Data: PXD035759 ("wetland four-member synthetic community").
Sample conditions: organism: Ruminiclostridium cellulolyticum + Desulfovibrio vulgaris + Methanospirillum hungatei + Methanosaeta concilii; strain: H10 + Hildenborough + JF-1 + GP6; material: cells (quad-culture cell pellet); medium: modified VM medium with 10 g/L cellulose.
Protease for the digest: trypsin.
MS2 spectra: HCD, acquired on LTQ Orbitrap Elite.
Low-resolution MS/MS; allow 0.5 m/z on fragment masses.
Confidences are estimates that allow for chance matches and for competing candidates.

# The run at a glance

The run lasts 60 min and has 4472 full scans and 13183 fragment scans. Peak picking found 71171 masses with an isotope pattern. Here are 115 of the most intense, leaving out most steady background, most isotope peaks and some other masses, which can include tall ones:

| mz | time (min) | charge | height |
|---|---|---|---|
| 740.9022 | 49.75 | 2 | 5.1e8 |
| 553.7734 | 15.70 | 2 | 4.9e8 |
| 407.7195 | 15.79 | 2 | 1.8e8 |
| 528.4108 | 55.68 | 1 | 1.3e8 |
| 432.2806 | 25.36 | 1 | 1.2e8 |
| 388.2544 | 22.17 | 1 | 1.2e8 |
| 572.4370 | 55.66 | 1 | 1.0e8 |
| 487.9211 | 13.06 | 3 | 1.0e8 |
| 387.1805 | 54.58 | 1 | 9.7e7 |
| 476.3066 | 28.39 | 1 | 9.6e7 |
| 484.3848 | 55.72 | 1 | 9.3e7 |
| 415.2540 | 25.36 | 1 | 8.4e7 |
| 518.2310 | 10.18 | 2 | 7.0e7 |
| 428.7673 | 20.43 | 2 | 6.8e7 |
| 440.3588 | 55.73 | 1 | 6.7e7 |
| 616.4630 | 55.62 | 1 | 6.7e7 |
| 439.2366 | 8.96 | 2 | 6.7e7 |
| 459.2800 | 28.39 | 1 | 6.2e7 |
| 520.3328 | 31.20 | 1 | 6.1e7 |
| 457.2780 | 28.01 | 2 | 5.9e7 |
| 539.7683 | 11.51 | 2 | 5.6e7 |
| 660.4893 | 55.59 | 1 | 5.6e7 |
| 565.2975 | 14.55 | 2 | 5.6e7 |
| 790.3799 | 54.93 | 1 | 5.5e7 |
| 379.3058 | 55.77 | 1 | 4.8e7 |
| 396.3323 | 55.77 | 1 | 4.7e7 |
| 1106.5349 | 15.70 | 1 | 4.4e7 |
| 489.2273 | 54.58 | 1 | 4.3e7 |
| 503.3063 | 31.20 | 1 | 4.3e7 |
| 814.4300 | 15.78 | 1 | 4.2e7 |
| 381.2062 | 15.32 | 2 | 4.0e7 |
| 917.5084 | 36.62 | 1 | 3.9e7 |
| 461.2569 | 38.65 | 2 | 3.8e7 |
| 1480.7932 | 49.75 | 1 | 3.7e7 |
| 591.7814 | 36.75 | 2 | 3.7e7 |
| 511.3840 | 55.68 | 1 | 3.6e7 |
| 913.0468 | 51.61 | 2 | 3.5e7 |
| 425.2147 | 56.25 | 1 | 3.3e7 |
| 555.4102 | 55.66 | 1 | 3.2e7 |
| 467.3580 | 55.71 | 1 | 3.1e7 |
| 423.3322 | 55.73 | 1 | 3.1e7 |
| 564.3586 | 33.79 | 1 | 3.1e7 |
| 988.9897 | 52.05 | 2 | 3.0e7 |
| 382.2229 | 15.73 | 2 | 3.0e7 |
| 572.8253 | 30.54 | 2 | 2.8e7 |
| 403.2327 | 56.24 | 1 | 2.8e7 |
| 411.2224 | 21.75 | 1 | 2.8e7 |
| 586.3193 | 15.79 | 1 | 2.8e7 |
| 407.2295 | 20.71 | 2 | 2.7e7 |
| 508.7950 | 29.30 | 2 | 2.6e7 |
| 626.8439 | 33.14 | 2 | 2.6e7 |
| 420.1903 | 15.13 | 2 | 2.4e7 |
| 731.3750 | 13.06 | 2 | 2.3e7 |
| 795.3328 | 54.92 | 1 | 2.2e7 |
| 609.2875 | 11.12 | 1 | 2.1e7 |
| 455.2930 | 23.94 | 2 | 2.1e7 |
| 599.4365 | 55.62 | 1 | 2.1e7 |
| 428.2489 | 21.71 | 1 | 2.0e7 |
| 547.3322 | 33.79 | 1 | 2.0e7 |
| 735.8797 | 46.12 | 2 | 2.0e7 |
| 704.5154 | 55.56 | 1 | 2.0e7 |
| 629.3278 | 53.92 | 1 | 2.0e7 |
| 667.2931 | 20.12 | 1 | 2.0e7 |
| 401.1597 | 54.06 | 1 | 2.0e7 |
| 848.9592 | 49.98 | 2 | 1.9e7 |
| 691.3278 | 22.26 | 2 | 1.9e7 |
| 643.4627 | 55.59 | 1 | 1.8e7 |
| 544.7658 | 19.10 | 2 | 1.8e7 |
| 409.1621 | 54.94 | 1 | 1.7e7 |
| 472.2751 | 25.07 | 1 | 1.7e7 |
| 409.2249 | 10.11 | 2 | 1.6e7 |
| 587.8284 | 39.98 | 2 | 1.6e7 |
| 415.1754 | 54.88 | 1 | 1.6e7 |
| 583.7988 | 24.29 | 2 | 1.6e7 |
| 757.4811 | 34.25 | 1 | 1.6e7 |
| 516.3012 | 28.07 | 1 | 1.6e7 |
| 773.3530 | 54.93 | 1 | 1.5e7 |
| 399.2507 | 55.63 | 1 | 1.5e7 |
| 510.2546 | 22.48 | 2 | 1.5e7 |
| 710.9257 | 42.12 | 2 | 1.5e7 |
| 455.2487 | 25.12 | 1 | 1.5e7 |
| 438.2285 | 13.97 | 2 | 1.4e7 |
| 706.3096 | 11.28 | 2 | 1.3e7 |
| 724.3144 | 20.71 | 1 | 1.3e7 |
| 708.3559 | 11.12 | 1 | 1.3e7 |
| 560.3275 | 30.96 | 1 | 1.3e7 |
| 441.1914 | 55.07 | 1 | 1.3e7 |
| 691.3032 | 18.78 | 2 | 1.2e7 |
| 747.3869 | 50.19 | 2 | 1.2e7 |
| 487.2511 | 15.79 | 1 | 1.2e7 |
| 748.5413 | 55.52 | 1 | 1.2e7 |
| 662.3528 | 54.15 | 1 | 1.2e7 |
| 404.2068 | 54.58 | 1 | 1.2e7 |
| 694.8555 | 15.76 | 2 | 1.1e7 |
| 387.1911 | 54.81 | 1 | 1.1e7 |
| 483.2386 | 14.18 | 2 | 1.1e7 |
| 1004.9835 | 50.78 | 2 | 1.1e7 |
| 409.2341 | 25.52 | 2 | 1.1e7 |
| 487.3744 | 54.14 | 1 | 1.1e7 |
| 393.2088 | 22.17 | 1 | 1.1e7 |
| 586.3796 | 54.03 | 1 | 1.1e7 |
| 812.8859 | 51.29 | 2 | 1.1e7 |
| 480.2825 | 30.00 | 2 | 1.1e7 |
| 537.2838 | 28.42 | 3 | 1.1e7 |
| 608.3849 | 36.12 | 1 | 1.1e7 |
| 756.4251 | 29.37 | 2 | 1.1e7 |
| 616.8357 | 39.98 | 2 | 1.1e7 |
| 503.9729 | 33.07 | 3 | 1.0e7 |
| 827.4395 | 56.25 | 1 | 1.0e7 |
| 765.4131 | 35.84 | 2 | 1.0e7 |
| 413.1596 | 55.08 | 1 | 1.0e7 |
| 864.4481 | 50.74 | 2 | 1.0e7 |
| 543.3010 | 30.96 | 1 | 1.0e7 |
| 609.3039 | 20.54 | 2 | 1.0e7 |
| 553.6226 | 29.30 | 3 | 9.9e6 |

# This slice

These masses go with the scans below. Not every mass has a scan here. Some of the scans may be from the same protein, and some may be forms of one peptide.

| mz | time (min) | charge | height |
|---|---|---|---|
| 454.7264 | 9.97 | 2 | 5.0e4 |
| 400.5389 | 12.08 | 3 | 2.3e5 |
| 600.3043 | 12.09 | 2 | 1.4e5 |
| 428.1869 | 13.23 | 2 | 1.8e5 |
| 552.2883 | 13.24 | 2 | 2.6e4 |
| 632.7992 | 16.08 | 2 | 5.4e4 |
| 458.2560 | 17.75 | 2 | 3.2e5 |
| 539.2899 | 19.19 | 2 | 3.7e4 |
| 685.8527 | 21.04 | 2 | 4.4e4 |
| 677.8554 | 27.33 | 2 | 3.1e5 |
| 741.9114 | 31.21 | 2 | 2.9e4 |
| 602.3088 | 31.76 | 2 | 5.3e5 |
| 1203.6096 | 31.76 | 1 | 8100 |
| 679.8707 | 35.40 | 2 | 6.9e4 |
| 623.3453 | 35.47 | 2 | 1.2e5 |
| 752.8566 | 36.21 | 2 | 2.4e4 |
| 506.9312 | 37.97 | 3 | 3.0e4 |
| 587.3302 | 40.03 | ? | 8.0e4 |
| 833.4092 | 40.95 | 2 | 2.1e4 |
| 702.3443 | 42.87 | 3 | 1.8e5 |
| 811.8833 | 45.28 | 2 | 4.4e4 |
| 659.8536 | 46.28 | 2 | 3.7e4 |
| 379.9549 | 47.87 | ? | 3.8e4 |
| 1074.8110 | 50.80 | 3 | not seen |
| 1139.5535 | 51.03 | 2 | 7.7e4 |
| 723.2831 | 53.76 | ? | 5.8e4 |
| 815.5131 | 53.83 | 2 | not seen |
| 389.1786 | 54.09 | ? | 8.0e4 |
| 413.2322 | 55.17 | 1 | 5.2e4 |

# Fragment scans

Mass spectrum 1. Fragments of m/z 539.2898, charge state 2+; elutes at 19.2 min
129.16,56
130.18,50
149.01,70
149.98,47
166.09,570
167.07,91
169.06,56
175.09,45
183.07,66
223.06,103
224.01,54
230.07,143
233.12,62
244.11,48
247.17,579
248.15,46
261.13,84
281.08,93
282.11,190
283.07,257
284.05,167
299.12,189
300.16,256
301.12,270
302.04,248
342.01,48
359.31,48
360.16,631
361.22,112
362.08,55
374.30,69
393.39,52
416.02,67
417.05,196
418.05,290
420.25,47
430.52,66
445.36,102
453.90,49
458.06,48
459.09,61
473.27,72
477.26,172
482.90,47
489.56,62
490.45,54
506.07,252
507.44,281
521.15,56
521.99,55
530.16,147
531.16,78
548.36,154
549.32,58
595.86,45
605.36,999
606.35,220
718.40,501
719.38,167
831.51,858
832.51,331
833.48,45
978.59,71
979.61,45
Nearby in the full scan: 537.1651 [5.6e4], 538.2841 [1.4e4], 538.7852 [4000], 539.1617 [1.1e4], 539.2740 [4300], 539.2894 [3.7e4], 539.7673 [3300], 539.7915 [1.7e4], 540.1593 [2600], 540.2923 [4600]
Identified fragments:
y(1) +R 175.09
y(4) +GTS 420.25
y(5) +G 477.26
y(6) +A 548.36
y(7) +G 605.36
y(8) +L 718.40
y(9) +L 831.51
y(10) +M(+15.99) 978.59
b(2) +VM(+15.99) 247.17
b(3) +L 360.16
b(4) +L 473.27
y(2)-H2O 244.11
a(4) 445.36
b(2)-NH3 or y(5)-H2O 2+ 230.07
b(3) isotope 361.22
y(6) isotope 549.32
y(7) isotope 606.35
y(8) isotope 719.38
y(9) isotope 832.51
y(10) isotope 979.61
Assignment: VM(+15.99)LLGAGGTSR (very high)

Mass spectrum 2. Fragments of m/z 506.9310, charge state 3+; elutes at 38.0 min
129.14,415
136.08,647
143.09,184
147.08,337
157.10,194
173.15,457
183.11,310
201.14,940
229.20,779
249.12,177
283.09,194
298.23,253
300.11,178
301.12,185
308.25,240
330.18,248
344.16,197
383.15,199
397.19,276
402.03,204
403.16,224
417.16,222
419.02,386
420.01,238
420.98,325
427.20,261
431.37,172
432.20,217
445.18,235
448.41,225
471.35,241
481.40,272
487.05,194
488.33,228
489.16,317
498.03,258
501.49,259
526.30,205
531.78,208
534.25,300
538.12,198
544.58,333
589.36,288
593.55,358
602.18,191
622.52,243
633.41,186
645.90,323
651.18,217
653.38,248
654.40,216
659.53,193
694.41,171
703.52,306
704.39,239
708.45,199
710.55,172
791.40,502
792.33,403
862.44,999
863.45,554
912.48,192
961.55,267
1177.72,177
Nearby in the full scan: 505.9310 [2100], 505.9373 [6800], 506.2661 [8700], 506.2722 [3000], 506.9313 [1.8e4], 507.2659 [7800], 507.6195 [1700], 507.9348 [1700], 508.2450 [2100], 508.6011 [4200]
Identified fragments:
y(1) +K 147.08
y(3) +YS 397.19
y(4) +H 534.25
y(5) +V 633.41
y(6) +A 704.39
y(7) +S 791.40
y(8) +A 862.44
y(8) 2+ 432.20
y(9) +V 961.55
y(9) 2+ 481.40
y(10) 2+ +T 531.78
y(11) +D 1177.72
y(11) 2+ 589.36
y(12) 2+ +L 645.90
y(13) 2+ +D 703.52
b(2) +ID 229.20
y(1)-H2O 129.14
y(13)-H2O 2+ 694.41
a(2) 201.14
imm Y 136.08
y(8) isotope 863.45
Assignment: IDLDTVASAVHYSK (very high)

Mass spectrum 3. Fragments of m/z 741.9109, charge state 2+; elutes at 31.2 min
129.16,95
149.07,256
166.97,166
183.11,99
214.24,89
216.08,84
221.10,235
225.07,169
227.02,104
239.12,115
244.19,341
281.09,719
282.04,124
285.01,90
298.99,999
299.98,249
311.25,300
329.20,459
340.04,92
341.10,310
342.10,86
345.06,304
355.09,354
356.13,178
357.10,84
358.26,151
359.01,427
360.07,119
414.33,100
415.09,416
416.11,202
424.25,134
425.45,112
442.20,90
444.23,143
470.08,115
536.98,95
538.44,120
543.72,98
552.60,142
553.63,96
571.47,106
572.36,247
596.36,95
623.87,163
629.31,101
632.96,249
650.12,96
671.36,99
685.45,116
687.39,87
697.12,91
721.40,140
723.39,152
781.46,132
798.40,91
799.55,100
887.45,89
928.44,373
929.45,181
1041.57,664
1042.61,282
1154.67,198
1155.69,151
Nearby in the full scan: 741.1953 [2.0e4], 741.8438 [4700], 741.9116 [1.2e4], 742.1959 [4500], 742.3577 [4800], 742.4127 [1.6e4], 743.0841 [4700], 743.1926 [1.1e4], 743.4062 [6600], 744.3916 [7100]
Identified fragments:
y(2) +PK 244.19
y(4) +AE 444.23
y(5) +Q 572.36
y(6) +I 685.45
y(7) +N 799.55
y(8) +E 928.44
y(9) +I 1041.57
y(10) +I 1154.67
b(3) +ISQ 329.20
b(4) +I 442.20
b(7) +IEN 798.40
y(1)-H2O 129.16
b(2)-H2O 183.11
b(3)-H2O 311.25
b(4)-H2O 424.25
a(4) 414.33
b(7)-NH3 or y(7)-H2O 781.46
y(8) isotope 929.45
y(9) isotope 1042.61
y(10) isotope 1155.69
Assignment: ISQIIENIQAEPK (very high)

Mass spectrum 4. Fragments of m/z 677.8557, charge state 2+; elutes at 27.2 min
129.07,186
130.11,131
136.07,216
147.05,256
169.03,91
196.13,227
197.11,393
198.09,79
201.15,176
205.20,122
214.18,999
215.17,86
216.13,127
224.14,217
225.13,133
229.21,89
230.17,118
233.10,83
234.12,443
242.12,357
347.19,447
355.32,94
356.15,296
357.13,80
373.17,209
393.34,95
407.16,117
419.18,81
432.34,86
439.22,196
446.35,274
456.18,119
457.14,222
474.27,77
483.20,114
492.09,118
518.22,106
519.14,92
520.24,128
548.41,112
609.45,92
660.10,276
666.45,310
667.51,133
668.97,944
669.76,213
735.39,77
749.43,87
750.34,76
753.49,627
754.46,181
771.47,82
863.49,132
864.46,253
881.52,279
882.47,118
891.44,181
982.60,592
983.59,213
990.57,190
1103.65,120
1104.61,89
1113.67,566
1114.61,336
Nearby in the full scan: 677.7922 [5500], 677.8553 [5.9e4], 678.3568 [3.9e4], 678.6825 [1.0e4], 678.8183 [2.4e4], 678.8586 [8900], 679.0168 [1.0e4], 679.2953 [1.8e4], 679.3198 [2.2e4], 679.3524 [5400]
Identified fragments:
y(1) +K 147.05
y(2) +S 234.12
y(3) +L 347.19
y(4) +V 446.35
y(5) +Y 609.45
y(6) +G 666.45
y(7) +S 753.49
y(8) +Q 881.52
y(9) +T 982.60
y(9) 2+ 492.09
y(10) +M 1113.67
b(2) +QL 242.12
b(3) +M 373.17
b(4) +T 474.27
y(1)-H2O 129.07
y(2)-H2O 216.13
y(7)-H2O 735.39
y(8)-H2O 863.49
y(8)-NH3 864.46
b(2)-H2O 224.14
b(3)-H2O 355.32
b(3)-NH3 356.15
b(4)-H2O 456.18
b(4)-NH3 457.14
b(8)-H2O 891.44
b(9)-H2O 990.57
b(10)-H2O 1103.65
a(2) 214.18
precursor-H2O 2+ 668.97
imm Y 136.07
b(3)-NH3 isotope 357.13
y(6) isotope 667.51
y(7) isotope 754.46
y(8) isotope 882.47
y(9) isotope 983.59
y(10) isotope 1114.61
Assignment: QLMTQSGYVLSK (very high)

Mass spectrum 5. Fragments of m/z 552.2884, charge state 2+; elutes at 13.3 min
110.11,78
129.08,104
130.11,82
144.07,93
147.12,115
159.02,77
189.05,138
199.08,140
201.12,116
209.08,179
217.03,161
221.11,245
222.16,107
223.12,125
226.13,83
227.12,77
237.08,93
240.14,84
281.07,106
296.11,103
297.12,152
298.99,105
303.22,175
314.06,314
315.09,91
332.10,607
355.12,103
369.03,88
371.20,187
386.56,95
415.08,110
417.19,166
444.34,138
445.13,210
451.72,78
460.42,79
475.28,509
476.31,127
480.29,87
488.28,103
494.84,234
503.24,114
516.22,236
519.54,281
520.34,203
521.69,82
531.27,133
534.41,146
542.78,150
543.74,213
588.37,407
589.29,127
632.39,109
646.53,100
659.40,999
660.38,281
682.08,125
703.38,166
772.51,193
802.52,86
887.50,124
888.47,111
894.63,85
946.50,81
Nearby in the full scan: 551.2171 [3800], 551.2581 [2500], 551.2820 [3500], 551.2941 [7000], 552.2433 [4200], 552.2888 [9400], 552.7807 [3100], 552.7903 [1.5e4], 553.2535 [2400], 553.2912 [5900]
Identified fragments:
y(1) +K 147.12
y(2) +R 303.22
y(4) +GD 475.28
y(5) +I 588.37
y(6) +A 659.40
y(7) +I 772.51
y(8) +D 887.50
y(8) 2+ 444.34
y(9) 2+ +T 494.84
b(2) +DT 217.03
b(3) +D 332.10
b(4) +I 445.13
b(5) +A 516.22
y(1)-H2O 129.08
b(2)-H2O 199.08
b(3)-H2O 314.06
a(2) 189.05
a(4) 417.19
a(5) 488.28
y(4) isotope 476.31
y(5) isotope 589.29
y(6) isotope 660.38
Assignment: DTDIAIGDRK (very high)

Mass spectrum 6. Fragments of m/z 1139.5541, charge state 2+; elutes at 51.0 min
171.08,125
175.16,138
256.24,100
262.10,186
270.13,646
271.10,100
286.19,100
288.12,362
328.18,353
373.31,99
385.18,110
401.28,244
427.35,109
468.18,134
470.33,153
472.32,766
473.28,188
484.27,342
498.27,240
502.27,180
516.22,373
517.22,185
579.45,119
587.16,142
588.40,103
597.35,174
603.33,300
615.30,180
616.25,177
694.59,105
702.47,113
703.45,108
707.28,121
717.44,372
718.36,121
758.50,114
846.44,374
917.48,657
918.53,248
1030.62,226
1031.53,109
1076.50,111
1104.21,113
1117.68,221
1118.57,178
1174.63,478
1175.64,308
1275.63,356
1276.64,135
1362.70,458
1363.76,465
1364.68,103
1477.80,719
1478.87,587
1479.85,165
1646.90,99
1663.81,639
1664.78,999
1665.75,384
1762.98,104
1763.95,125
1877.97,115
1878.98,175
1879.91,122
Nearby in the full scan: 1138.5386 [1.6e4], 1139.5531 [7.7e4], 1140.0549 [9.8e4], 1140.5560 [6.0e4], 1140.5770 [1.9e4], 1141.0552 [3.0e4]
Identified fragments:
y(1) +R 175.16
y(2) +S 262.10
y(4) +PI 472.32
y(5) +M 603.33
y(6) +N 717.44
y(7) +E 846.44
y(8) +A 917.48
y(9) +I 1030.62
y(10) +S 1117.68
y(11) +G 1174.63
y(12) +T 1275.63
y(13) +S 1362.70
y(14) +D 1477.80
y(15) +W 1663.81
y(16) +V 1762.98
y(17) +D 1877.97
b(3) +STV 288.12
b(4) +I 401.28
b(5) +D 516.22
b(6) +V 615.30
b(2)-H2O 171.08
b(3)-H2O 270.13
b(5)-H2O 498.27
b(6)-H2O 597.35
a(4) 373.31
y(4) isotope 473.28
y(6) isotope 718.36
y(8) isotope 918.53
y(9) isotope 1031.53
y(10) isotope 1118.57
y(11) isotope 1175.64
y(12) isotope 1276.64
y(13) isotope 1363.76
y(14) isotope 1478.87
y(16) isotope 1763.95
Assignment: STVIDVWDSTGSIAENMPISR (very high)

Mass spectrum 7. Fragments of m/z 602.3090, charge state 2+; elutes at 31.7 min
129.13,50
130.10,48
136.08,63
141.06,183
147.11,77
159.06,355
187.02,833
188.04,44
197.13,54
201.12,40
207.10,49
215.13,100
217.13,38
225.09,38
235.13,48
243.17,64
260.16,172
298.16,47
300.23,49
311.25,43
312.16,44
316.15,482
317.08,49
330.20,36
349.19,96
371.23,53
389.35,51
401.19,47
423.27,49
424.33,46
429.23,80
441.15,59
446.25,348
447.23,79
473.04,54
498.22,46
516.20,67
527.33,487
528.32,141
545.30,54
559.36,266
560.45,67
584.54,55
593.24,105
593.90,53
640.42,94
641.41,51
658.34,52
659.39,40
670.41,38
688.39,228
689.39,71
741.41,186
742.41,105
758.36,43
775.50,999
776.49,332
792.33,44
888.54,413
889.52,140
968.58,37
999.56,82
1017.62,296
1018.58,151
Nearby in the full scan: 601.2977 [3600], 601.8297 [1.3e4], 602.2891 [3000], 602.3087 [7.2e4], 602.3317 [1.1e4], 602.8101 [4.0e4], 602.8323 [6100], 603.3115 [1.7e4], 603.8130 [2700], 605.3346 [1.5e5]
Identified fragments:
y(1) +K 147.11
y(2) +L 260.16
y(3) +E 389.35
y(4) +G 446.25
y(5) +I 559.36
y(6) +E 688.39
y(7) +S 775.50
y(8) +L 888.54
y(9) +E 1017.62
b(2) +GE 187.02
b(3) +E 316.15
b(4) +L 429.23
b(5) +S 516.20
b(7) +EI 758.36
y(1)-H2O 129.13
y(2)-NH3 243.17
y(3)-H2O 371.23
y(6)-H2O 670.41
y(9)-H2O 999.56
b(3)-H2O 298.16
b(5)-H2O 498.22
a(2) 159.06
a(4) 401.19
precursor-H2O 2+ 593.24
y(4) isotope 447.23
y(5) isotope 560.45
y(6) isotope 689.39
y(7) isotope 776.49
y(8) isotope 889.52
y(9) isotope 1018.58
Assignment: GEELSEIGELK (very high)

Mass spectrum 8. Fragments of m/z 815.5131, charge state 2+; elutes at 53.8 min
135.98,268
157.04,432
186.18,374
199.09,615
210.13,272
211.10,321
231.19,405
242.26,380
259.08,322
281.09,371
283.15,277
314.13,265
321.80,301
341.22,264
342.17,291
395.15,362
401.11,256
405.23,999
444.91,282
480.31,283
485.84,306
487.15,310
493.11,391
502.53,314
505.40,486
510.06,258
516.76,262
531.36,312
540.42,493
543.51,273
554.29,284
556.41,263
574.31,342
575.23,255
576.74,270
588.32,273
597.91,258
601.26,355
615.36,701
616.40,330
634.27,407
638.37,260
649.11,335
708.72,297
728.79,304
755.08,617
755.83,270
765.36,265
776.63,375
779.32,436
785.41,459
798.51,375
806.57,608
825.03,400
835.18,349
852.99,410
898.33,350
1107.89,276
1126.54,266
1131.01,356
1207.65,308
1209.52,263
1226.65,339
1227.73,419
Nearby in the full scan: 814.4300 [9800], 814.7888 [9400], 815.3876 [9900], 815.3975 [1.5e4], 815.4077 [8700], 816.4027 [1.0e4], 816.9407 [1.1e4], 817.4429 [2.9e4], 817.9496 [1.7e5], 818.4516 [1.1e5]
Identified fragments: nothing assigned
Assignment: unassigned

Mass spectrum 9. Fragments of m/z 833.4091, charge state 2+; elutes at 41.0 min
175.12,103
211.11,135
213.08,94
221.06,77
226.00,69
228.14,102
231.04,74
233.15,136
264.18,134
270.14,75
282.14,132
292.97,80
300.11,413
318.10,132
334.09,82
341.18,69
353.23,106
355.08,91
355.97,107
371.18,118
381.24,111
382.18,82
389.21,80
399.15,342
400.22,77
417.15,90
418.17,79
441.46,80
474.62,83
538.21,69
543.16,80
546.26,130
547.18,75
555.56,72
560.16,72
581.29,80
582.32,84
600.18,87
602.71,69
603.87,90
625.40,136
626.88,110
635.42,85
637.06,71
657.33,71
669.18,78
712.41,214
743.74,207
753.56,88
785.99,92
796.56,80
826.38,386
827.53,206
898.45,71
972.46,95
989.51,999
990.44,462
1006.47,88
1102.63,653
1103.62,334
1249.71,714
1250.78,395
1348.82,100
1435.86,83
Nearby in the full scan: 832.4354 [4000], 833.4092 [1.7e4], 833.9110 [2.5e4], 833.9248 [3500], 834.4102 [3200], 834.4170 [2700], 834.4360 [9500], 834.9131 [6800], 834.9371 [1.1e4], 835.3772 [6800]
Identified fragments:
y(1) +R 175.12
y(4) +SLY 538.21
y(5) +S 625.40
y(6) +S 712.41
y(7) +N 826.38
y(8) +Y 989.51
y(9) +I 1102.63
y(10) +F 1249.71
y(11) +V 1348.82
y(12) +S 1435.86
b(2) +ET 231.04
b(3) +S 318.10
b(4) +V 417.15
y(8)-NH3 972.46
b(2)-H2O 213.08
b(3)-H2O 300.11
b(4)-H2O 399.15
b(5)-H2O 546.26
a(4) 389.21
y(7) isotope 827.53
y(8) isotope 990.44
y(9) isotope 1103.62
y(10) isotope 1250.78
Assignment: ETSVFIYNSSSLYR (very high)

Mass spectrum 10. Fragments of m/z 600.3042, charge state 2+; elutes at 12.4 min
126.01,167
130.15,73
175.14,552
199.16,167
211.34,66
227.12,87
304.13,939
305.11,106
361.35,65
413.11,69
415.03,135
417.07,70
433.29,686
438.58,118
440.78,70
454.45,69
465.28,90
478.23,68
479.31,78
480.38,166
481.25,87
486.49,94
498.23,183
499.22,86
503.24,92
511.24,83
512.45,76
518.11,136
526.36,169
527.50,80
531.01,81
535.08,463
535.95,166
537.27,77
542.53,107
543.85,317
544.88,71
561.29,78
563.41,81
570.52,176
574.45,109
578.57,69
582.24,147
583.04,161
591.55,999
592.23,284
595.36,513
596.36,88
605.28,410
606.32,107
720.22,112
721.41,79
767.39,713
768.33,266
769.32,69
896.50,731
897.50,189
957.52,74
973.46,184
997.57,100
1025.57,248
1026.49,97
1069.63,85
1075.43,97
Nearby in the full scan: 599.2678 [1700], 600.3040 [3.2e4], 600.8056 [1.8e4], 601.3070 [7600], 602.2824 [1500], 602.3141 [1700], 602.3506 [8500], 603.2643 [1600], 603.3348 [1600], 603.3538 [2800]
Identified fragments:
y(1) +R 175.14
y(2) +E 304.13
y(3) +E 433.29
y(5) +GD 605.28
y(6) +D 720.22
y(9) 2+ +PLR 543.85
b(2) +IP 211.34
b(4) +LR 480.38
b(5) +D 595.36
b(7) +GD 767.39
b(8) +E 896.50
b(9) +E 1025.57
a(9) 997.57
precursor-H2O 2+ 591.55
b(5) isotope 596.36
y(5) isotope 606.32
b(7) isotope 768.33
b(8) isotope 897.50
b(9) isotope 1026.49
Assignment: IPLRDGDEER (very high)

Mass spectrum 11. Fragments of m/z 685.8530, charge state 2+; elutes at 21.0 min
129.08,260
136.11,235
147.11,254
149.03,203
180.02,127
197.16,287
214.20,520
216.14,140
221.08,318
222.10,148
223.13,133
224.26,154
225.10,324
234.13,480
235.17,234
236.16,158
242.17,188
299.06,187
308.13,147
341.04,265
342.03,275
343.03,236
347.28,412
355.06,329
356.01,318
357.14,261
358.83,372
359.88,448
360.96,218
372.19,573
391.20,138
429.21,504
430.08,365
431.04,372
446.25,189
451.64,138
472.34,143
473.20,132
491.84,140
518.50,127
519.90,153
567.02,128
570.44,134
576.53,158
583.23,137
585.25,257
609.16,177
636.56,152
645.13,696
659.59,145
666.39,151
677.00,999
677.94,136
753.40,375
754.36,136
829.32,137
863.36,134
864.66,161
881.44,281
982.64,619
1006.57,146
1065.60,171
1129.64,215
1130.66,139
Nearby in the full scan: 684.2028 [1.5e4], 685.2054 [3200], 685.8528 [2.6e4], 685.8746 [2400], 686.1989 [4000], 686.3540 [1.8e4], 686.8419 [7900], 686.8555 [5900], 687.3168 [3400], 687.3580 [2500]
Relative to scan 4, the neutral mass is about 15.99 Da heavier. Shared peaks include scan 4's y(2), y(3), y(4), y(6), y(7), y(8), y(9) and y(9) 2+. Moved by the same mass: scan 4's y(10) to 1129.64.
Identified fragments:
y(1) +K 147.11
y(2) +S 234.13
y(3) +L 347.28
y(4) +V 446.25
y(6) +GY 666.39
y(7) +S 753.40
y(8) +Q 881.44
y(9) +T 982.64
y(9) 2+ 491.84
y(10) +M(+15.99) 1129.64
b(2) +QL 242.17
y(1)-H2O 129.08
y(2)-H2O 216.14
b(2)-NH3 225.10
b(3)-NH3 372.19
a(2) 214.20
precursor-H2O 2+ 677.00
imm Y 136.11
y(7) isotope 754.36
y(10) isotope 1130.66
Assignment: QLM(+15.99)TQSGYVLSK (very high)

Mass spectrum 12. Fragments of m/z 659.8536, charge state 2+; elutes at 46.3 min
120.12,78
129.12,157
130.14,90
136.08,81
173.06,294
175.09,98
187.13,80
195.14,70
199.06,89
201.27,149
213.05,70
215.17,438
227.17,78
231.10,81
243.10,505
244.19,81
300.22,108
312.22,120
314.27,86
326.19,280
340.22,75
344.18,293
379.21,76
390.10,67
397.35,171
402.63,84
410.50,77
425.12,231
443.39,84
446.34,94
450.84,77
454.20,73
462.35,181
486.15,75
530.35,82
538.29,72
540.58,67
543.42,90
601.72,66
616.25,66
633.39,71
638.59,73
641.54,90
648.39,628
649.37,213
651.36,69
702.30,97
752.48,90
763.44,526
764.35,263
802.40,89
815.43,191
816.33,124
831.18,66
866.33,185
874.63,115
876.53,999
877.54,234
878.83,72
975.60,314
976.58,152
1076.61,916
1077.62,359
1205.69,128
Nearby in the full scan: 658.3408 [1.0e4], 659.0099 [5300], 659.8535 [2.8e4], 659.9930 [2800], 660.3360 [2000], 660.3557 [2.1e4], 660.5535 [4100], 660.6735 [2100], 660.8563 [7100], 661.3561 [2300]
Identified fragments:
y(1) +R 175.09
y(4) +SLS 462.35
y(5) +W 648.39
y(6) +D 763.44
y(7) +I 876.53
y(8) +V 975.60
y(9) +T 1076.61
y(10) +E 1205.69
b(2) +IE 243.10
b(3) +T 344.18
b(4) +V 443.39
b(3)-H2O 326.19
b(5)-H2O 538.29
a(2) 215.17
y(5) isotope 649.37
y(6) isotope 764.35
y(7) isotope 877.54
y(8) isotope 976.58
y(9) isotope 1077.62
Assignment: IETVIDWSLSR (very high)

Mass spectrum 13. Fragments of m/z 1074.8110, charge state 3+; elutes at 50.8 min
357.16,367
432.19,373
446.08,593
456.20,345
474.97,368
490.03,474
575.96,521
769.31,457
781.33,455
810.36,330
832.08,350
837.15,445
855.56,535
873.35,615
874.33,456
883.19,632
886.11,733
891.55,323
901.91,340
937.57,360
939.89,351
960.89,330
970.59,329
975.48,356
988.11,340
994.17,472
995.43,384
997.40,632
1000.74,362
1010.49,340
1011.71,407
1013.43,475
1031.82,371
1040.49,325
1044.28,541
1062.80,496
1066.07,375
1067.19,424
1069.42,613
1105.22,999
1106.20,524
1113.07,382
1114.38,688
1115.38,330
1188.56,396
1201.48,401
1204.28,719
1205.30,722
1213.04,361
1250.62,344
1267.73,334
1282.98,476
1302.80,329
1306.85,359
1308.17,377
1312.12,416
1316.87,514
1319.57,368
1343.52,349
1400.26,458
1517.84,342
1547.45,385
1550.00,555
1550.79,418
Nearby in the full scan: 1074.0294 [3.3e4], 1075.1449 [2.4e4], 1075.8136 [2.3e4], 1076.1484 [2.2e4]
Identified fragments: nothing assigned
Assignment: no peptide assigned

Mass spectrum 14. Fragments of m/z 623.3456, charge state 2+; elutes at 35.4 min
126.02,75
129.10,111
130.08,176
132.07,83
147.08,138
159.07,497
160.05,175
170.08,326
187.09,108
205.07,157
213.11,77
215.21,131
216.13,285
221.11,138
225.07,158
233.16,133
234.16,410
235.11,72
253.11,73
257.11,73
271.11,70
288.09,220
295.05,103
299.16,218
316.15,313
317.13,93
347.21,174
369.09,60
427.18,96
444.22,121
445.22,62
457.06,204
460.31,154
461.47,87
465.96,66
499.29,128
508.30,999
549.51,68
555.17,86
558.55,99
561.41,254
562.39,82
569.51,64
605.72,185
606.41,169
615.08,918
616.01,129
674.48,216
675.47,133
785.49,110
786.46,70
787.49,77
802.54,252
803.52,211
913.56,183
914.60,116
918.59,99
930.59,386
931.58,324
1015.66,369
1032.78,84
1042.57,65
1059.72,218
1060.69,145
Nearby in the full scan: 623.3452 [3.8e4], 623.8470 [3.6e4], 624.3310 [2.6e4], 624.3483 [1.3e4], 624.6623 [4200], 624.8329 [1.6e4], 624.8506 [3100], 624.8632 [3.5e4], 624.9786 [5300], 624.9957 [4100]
Identified fragments:
y(1) +K 147.08
y(2) +S 234.16
y(3) +I 347.21
y(4) +L 460.31
y(5) +T 561.41
y(6) +L 674.48
y(7) +Q 802.54
y(8) +Q 930.59
y(8) 2+ 465.96
y(9) +E 1059.72
b(2) +WE 316.15
b(3) +Q 444.22
y(1)-H2O 129.10
y(1)-NH3 130.08
y(2)-H2O 216.13
y(7)-NH3 785.49
y(8)-NH3 913.56
y(9)-NH3 1042.57
b(3)-NH3 427.18
b(4)-NH3 555.17
a(2) 288.09
y(5) isotope 562.39
y(8)-NH3 isotope 914.60
y(9) isotope 1060.69
Assignment: WEQQLTLISK (very high)

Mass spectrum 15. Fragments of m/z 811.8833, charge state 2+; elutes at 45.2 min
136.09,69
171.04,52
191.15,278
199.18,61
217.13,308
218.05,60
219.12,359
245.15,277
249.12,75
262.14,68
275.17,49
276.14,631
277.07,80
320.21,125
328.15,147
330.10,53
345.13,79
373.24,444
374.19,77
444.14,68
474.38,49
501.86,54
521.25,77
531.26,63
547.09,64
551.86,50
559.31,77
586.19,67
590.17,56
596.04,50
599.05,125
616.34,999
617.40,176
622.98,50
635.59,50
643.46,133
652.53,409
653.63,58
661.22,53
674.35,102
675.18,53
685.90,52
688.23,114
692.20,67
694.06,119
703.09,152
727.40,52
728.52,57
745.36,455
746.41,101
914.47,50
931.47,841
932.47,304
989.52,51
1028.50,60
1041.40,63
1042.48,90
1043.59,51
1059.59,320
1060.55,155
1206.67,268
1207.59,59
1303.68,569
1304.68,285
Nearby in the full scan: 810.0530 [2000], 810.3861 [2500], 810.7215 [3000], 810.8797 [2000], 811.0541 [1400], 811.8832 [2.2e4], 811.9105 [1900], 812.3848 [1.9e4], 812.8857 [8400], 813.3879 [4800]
Identified fragments:
y(2) +TR 276.14
y(5) +PQD 616.34
y(6) +E 745.36
y(7) +W 931.47
y(8) +Q 1059.59
y(9) +F 1206.67
y(10) +P 1303.68
y(10) 2+ 652.53
y(11) 2+ +T 703.09
b(2) +AF 219.12
b(3) +T 320.21
y(6)-H2O 727.40
y(7)-NH3 914.47
y(8)-NH3 1042.48
y(10)-H2O 2+ 643.46
y(11)-H2O 2+ 694.06
b(6)-H2O 674.35
b(8)-H2O 989.52
a(2) 191.15
y(6) 2+ or y(3)-H2O 373.24
y(5) isotope 617.40
b(6)-H2O isotope 675.18
y(6) isotope 746.41
y(7) isotope 932.47
y(8)-NH3 isotope 1043.59
y(8) isotope 1060.55
y(9) isotope 1207.59
y(10) isotope 1304.68
Assignment: AFTPFQWEPQDTR (very high)

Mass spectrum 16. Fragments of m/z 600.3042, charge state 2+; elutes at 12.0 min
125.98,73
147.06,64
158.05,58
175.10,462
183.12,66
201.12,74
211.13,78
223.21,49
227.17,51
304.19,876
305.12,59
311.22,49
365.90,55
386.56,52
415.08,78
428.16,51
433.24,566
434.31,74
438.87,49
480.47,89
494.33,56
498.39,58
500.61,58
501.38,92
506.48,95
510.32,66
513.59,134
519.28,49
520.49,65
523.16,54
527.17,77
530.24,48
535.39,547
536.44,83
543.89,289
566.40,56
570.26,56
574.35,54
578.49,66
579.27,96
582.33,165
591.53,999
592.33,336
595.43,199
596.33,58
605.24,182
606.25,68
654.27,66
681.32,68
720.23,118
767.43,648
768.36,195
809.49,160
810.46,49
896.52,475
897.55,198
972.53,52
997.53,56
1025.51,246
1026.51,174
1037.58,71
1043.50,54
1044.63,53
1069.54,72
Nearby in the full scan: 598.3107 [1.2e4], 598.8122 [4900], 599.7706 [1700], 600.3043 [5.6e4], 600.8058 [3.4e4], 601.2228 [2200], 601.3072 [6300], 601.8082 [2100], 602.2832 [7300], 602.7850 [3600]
The same precursor as scan 10 and at about the same time. Recurring here: scan 10's b(8), b(9), y(1), y(2), y(3), y(5), y(6) and y(9) 2+.
Identified fragments:
y(1) +R 175.10
y(2) +E 304.19
y(3) +E 433.24
y(5) +GD 605.24
y(6) +D 720.23
y(7) 2+ +R 438.87
y(9) 2+ +PL 543.89
b(2) +IP 211.13
b(4) +LR 480.47
b(5) +D 595.43
b(7) +GD 767.43
b(8) +E 896.52
b(9) +E 1025.51
y(1)-NH3 158.05
y(4)-H2O 530.24
y(8)-NH3 972.53
y(9)-NH3 1069.54
a(2) 183.12
a(9) 997.53
precursor-H2O 2+ 591.53
y(3) isotope 434.31
b(5) isotope 596.33
y(5) isotope 606.25
b(7) isotope 768.36
b(8) isotope 897.55
b(9) isotope 1026.51
Assignment: IPLRDGDEER (very high)

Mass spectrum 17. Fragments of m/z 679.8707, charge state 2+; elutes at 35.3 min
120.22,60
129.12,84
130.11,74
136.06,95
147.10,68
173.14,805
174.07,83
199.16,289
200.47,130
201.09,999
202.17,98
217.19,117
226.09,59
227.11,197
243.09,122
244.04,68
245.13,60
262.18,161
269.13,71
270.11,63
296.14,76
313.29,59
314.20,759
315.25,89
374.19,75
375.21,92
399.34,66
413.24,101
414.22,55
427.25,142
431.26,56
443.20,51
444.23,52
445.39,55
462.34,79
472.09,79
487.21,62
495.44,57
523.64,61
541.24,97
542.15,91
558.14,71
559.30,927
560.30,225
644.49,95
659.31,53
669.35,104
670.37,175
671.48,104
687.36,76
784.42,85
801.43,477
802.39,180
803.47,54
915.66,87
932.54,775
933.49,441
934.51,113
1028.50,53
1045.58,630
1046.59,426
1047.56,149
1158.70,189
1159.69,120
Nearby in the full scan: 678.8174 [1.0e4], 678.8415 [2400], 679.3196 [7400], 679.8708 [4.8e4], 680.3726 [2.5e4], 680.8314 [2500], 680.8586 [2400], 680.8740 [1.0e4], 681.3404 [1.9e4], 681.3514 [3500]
Identified fragments:
y(1) +K 147.10
y(2) +D 262.18
y(3) +L 375.21
y(4) +S 462.34
y(5) +P 559.30
y(6) +Q 687.36
y(7) +N 801.43
y(8) +M 932.54
y(9) +I 1045.58
y(10) +I 1158.70
b(2) +SL 201.09
b(3) +I 314.20
b(4) +I 427.25
y(1)-H2O 129.12
y(4)-H2O 444.23
y(4)-NH3 445.39
y(6)-H2O 669.35
y(6)-NH3 670.37
y(7)-NH3 784.42
y(9)-NH3 1028.50
b(3)-H2O 296.14
a(2) 173.14
a(4) 399.34
y(5)-H2O or b(5)-NH3 541.24
y(5) isotope 560.30
y(7) isotope 802.39
y(8) isotope 933.49
y(9) isotope 1046.59
y(10) isotope 1159.69
Assignment: SLIIMNQPSLDK (very high)

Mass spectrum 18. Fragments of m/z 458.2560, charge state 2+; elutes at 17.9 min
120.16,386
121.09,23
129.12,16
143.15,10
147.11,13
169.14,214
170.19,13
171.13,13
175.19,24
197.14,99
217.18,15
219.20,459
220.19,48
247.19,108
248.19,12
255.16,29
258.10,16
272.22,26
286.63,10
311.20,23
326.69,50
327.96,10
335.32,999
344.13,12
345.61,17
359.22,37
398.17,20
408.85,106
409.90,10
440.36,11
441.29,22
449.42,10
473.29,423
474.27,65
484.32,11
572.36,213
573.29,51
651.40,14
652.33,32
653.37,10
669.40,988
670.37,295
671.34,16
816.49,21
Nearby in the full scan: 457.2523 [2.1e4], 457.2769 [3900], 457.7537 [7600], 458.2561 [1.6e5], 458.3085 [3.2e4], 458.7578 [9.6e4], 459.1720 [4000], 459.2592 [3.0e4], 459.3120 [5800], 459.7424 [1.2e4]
Identified fragments:
y(1) +R 175.19
y(2) +P 272.22
y(3) +S 359.22
y(4) +N 473.29
y(5) +V 572.36
y(6) +P 669.40
y(6) 2+ 335.32
y(7) +F 816.49
y(7) 2+ 408.85
b(2) +VF 247.19
y(2)-NH3 255.16
y(6)-NH3 652.33
a(2) 219.20
imm F 120.16
y(4) isotope 474.27
y(5) isotope 573.29
y(6)-NH3 isotope 653.37
y(6) isotope 670.37
Assignment: VFPVNSPR (very high)

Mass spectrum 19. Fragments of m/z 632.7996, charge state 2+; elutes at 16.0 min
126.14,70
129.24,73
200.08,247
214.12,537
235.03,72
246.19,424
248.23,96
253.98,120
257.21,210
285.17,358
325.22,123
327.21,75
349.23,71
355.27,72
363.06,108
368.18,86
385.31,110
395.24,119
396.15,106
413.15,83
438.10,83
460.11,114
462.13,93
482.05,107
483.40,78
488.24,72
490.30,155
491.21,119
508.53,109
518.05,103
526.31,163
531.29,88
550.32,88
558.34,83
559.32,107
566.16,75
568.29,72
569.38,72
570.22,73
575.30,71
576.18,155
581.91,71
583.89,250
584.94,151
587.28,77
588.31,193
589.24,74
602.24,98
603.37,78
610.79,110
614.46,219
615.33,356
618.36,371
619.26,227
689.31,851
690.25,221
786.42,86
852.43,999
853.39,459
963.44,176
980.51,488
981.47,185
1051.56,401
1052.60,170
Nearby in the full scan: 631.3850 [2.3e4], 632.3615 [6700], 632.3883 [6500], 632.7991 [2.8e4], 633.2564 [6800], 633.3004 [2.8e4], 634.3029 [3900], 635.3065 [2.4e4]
Identified fragments:
y(2) +AR 246.19
y(4) +ED 490.30
y(5) +Q 618.36
y(6) +A 689.31
y(7) +Y 852.43
y(8) +Q 980.51
y(9) +A 1051.56
y(9) 2+ 526.31
b(3) +GGV 214.12
b(4) +A 285.17
b(5) +Q 413.15
y(8)-NH3 963.44
b(5)-H2O 395.24
b(6)-H2O 558.34
b(6)-NH3 559.32
a(4) 257.21
a(5) 385.31
b(6) or y(10) 2+ 576.18
y(6) isotope 690.25
y(7) isotope 853.39
y(8) isotope 981.47
y(9) isotope 1052.60
Assignment: GGVAQYAQEDAR (very high)

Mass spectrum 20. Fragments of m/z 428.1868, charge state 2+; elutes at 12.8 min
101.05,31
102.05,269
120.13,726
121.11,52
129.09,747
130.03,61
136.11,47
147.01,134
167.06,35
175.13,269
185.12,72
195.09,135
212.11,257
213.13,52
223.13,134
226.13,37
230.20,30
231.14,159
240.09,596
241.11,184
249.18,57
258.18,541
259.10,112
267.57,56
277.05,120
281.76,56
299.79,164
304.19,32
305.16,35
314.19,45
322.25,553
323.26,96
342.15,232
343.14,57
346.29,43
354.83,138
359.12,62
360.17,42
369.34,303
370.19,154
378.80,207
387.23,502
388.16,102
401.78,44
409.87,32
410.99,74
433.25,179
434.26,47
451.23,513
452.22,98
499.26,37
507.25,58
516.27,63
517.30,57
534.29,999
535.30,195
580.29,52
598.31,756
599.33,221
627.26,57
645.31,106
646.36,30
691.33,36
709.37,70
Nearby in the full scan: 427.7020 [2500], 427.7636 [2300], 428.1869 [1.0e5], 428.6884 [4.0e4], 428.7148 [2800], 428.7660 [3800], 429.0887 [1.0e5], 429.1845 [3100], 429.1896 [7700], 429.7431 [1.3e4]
Identified fragments: nothing assigned
Assignment: no reliable match

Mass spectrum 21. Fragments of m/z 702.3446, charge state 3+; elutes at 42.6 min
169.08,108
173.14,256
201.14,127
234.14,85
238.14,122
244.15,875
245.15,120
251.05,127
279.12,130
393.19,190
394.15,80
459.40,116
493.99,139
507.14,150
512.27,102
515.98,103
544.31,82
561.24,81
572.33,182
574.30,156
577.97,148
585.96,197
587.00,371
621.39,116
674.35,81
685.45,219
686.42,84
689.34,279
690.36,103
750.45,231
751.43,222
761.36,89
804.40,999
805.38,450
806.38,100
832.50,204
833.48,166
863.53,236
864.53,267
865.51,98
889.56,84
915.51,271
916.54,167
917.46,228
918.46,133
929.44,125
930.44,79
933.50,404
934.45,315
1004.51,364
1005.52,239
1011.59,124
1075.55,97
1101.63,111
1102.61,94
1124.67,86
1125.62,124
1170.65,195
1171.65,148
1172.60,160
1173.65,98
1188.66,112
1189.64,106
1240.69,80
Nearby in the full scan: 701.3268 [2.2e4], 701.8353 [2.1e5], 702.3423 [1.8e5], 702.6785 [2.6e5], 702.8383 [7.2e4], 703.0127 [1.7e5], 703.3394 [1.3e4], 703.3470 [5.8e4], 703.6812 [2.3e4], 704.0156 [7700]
Identified fragments:
y(2) +PK 244.15
y(5) +SQD 574.30
y(6) +D 689.34
y(7) +D 804.40
y(8) +I 917.46
y(8) 2+ 459.40
y(9) +S 1004.51
y(10) +A 1075.55
y(11) +P 1172.60
y(11) 2+ 587.00
b(2) +LS 201.14
b(5) +YAH 572.33
b(6) +L 685.45
b(7) +F 832.50
b(8) +T 933.50
b(9) 2+ +P 515.98
b(10) +A 1101.63
b(11) +S 1188.66
y(11)-H2O 2+ 577.97
b(8)-H2O 915.51
b(11)-H2O 1170.65
b(11)-H2O 2+ 585.96
a(2) 173.14
a(5) 544.31
b(6) isotope 686.42
y(6) isotope 690.36
y(7) isotope 805.38
b(8)-H2O isotope 916.54
y(8) isotope 918.46
y(9) isotope 1005.52
b(10) isotope 1102.61
b(11)-H2O isotope 1171.65
y(11) isotope 1173.65
b(11) isotope 1189.64
Assignment: LSYAHLFTPASIDDSQDPK (very high)

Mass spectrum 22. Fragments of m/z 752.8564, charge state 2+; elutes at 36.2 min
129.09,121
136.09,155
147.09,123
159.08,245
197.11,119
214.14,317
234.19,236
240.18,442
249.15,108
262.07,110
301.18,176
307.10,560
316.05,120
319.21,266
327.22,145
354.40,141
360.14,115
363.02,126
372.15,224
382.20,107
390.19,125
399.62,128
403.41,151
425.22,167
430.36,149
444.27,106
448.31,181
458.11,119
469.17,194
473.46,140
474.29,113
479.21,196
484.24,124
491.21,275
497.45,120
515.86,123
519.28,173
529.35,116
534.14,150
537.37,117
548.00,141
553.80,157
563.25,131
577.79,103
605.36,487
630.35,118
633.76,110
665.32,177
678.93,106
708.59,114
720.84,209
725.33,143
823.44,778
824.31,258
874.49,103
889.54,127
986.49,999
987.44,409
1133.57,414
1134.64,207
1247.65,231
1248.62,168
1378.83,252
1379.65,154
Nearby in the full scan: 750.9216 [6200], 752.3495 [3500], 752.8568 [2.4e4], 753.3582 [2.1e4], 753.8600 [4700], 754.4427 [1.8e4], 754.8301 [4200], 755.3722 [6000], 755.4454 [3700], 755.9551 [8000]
Identified fragments:
y(1) +K 147.09
y(2) +N(+0.98) 262.07
y(3) +G 319.21
y(4) +A 390.19
y(5) +T 491.21
y(6) +N 605.36
y(8) +AF 823.44
y(9) +Y 986.49
y(10) +F 1133.57
y(11) +N 1247.65
b(2) +AS 159.08
b(4) +VN 372.15
b(5) +F 519.28
y(1)-H2O 129.09
y(3)-H2O 301.18
b(3)-H2O 240.18
b(6)-NH3 665.32
imm Y 136.09
y(8) isotope 824.31
y(9) isotope 987.44
y(10) isotope 1134.64
y(11) isotope 1248.62
Assignment: ASVNFYAFNTAGN(+0.98)K (very high)

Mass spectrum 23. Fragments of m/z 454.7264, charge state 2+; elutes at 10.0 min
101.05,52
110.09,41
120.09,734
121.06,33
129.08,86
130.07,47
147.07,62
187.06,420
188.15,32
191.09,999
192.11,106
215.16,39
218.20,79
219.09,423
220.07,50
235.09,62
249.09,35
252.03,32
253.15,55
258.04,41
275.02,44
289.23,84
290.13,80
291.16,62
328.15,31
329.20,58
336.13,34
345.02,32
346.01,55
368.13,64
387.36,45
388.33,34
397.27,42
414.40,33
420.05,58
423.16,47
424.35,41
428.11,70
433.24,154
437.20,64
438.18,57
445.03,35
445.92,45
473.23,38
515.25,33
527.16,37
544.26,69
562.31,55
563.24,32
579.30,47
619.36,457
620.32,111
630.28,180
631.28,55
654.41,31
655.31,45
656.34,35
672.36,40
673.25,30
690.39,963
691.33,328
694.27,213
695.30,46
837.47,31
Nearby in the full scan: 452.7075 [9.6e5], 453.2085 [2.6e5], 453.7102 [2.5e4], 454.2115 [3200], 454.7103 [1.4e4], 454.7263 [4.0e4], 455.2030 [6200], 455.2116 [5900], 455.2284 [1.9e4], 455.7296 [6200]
Identified fragments:
y(1) +K 147.07
y(2) +A 218.20
y(4) +SQ 433.24
y(5) +E 562.31
y(6) +G 619.36
y(7) +A 690.39
y(8) +F 837.47
b(2) +AF 219.09
b(3) +A 290.13
y(1)-H2O 129.08
y(5)-H2O 544.26
y(7)-H2O 672.36
a(2) 191.09
imm F 120.09
y(6) isotope 620.32
Assignment: AFAGESQAK (very high)

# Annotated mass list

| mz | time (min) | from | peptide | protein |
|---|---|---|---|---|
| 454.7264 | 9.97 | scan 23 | AFAGESQAK | Rubrerythrin (B8I8N2) |
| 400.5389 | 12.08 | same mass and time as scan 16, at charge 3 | IPLRDGDEER | Phage-associated protein (B8I925) |
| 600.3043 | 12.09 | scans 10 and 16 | IPLRDGDEER | Phage-associated protein (B8I925) |
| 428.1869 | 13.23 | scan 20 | unassigned | - |
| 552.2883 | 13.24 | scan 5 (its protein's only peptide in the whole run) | DTDIAIGDRK | ATPase, P-type (Transporting), HAD superfamily, subfamily IC (B8I629) (rests on one peptide) |
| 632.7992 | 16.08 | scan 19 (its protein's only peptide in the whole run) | GGVAQYAQEDAR | Uncharacterized protein (Q72AY6) (rests on one peptide) |
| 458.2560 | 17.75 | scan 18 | VFPVNSPR | rplS |
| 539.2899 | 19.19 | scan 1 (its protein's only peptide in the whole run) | VM(+15.99)LLGAGGTSR | aroE (rests on one peptide) |
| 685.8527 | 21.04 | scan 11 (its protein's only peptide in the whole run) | QLM(+15.99)TQSGYVLSK | Extracellular solute-binding protein family 5 (B8I765) (rests on one peptide) |
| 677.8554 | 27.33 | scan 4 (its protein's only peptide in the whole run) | QLMTQSGYVLSK | Extracellular solute-binding protein family 5 (B8I765) (rests on one peptide) |
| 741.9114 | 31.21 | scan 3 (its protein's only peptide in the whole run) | ISQIIENIQAEPK | LytR/CpsA/Psr regulator C-terminal domain-containing protein (B8I1C1) (rests on one peptide) |
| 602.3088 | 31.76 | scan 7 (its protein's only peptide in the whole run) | GEELSEIGELK | pyrC (rests on one peptide) |
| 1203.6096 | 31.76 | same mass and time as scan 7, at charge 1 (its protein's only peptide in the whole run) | GEELSEIGELK | pyrC (rests on one peptide) |
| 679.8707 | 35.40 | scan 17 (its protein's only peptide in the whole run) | SLIIMNQPSLDK | Pyruvate ferredoxin/flavodoxin oxidoreductase family protein (Q725S7) (rests on one peptide) |
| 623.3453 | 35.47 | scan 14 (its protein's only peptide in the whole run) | WEQQLTLISK | topB (rests on one peptide) |
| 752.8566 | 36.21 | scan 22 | ASVNFYAFNTAGN(+0.98)K | Phage-associated protein (B8I925) |
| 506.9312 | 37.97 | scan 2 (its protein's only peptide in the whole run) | IDLDTVASAVHYSK | Transcriptional regulator, AraC family (B8I9F1) (rests on one peptide) |
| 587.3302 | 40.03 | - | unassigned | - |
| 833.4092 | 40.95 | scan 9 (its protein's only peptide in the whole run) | ETSVFIYNSSSLYR | Outer membrane protein-like protein (B8I4U8) (rests on one peptide) |
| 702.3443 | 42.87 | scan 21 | LSYAHLFTPASIDDSQDPK | Phage-associated protein (B8I925) |
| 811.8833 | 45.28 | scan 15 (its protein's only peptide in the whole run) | AFTPFQWEPQDTR | Radical SAM domain protein (B8I173) (rests on one peptide) |
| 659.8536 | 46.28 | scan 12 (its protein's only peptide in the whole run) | IETVIDWSLSR | celCCD (rests on one peptide) |
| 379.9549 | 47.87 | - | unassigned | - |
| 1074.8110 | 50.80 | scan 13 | unassigned | - |
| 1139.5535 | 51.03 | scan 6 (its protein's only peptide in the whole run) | STVIDVWDSTGSIAENMPISR | miaB (rests on one peptide) |
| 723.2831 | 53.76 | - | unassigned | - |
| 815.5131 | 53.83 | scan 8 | unassigned | - |
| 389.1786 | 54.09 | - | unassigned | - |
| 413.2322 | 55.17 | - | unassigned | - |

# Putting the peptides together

- Scans 10, 16, 21 and 22: 3 peptides of Phage-associated protein (Ccel_3065, B8I925). These scans cover residues 17-35, 81-90 and 135-148 of its 188 residues.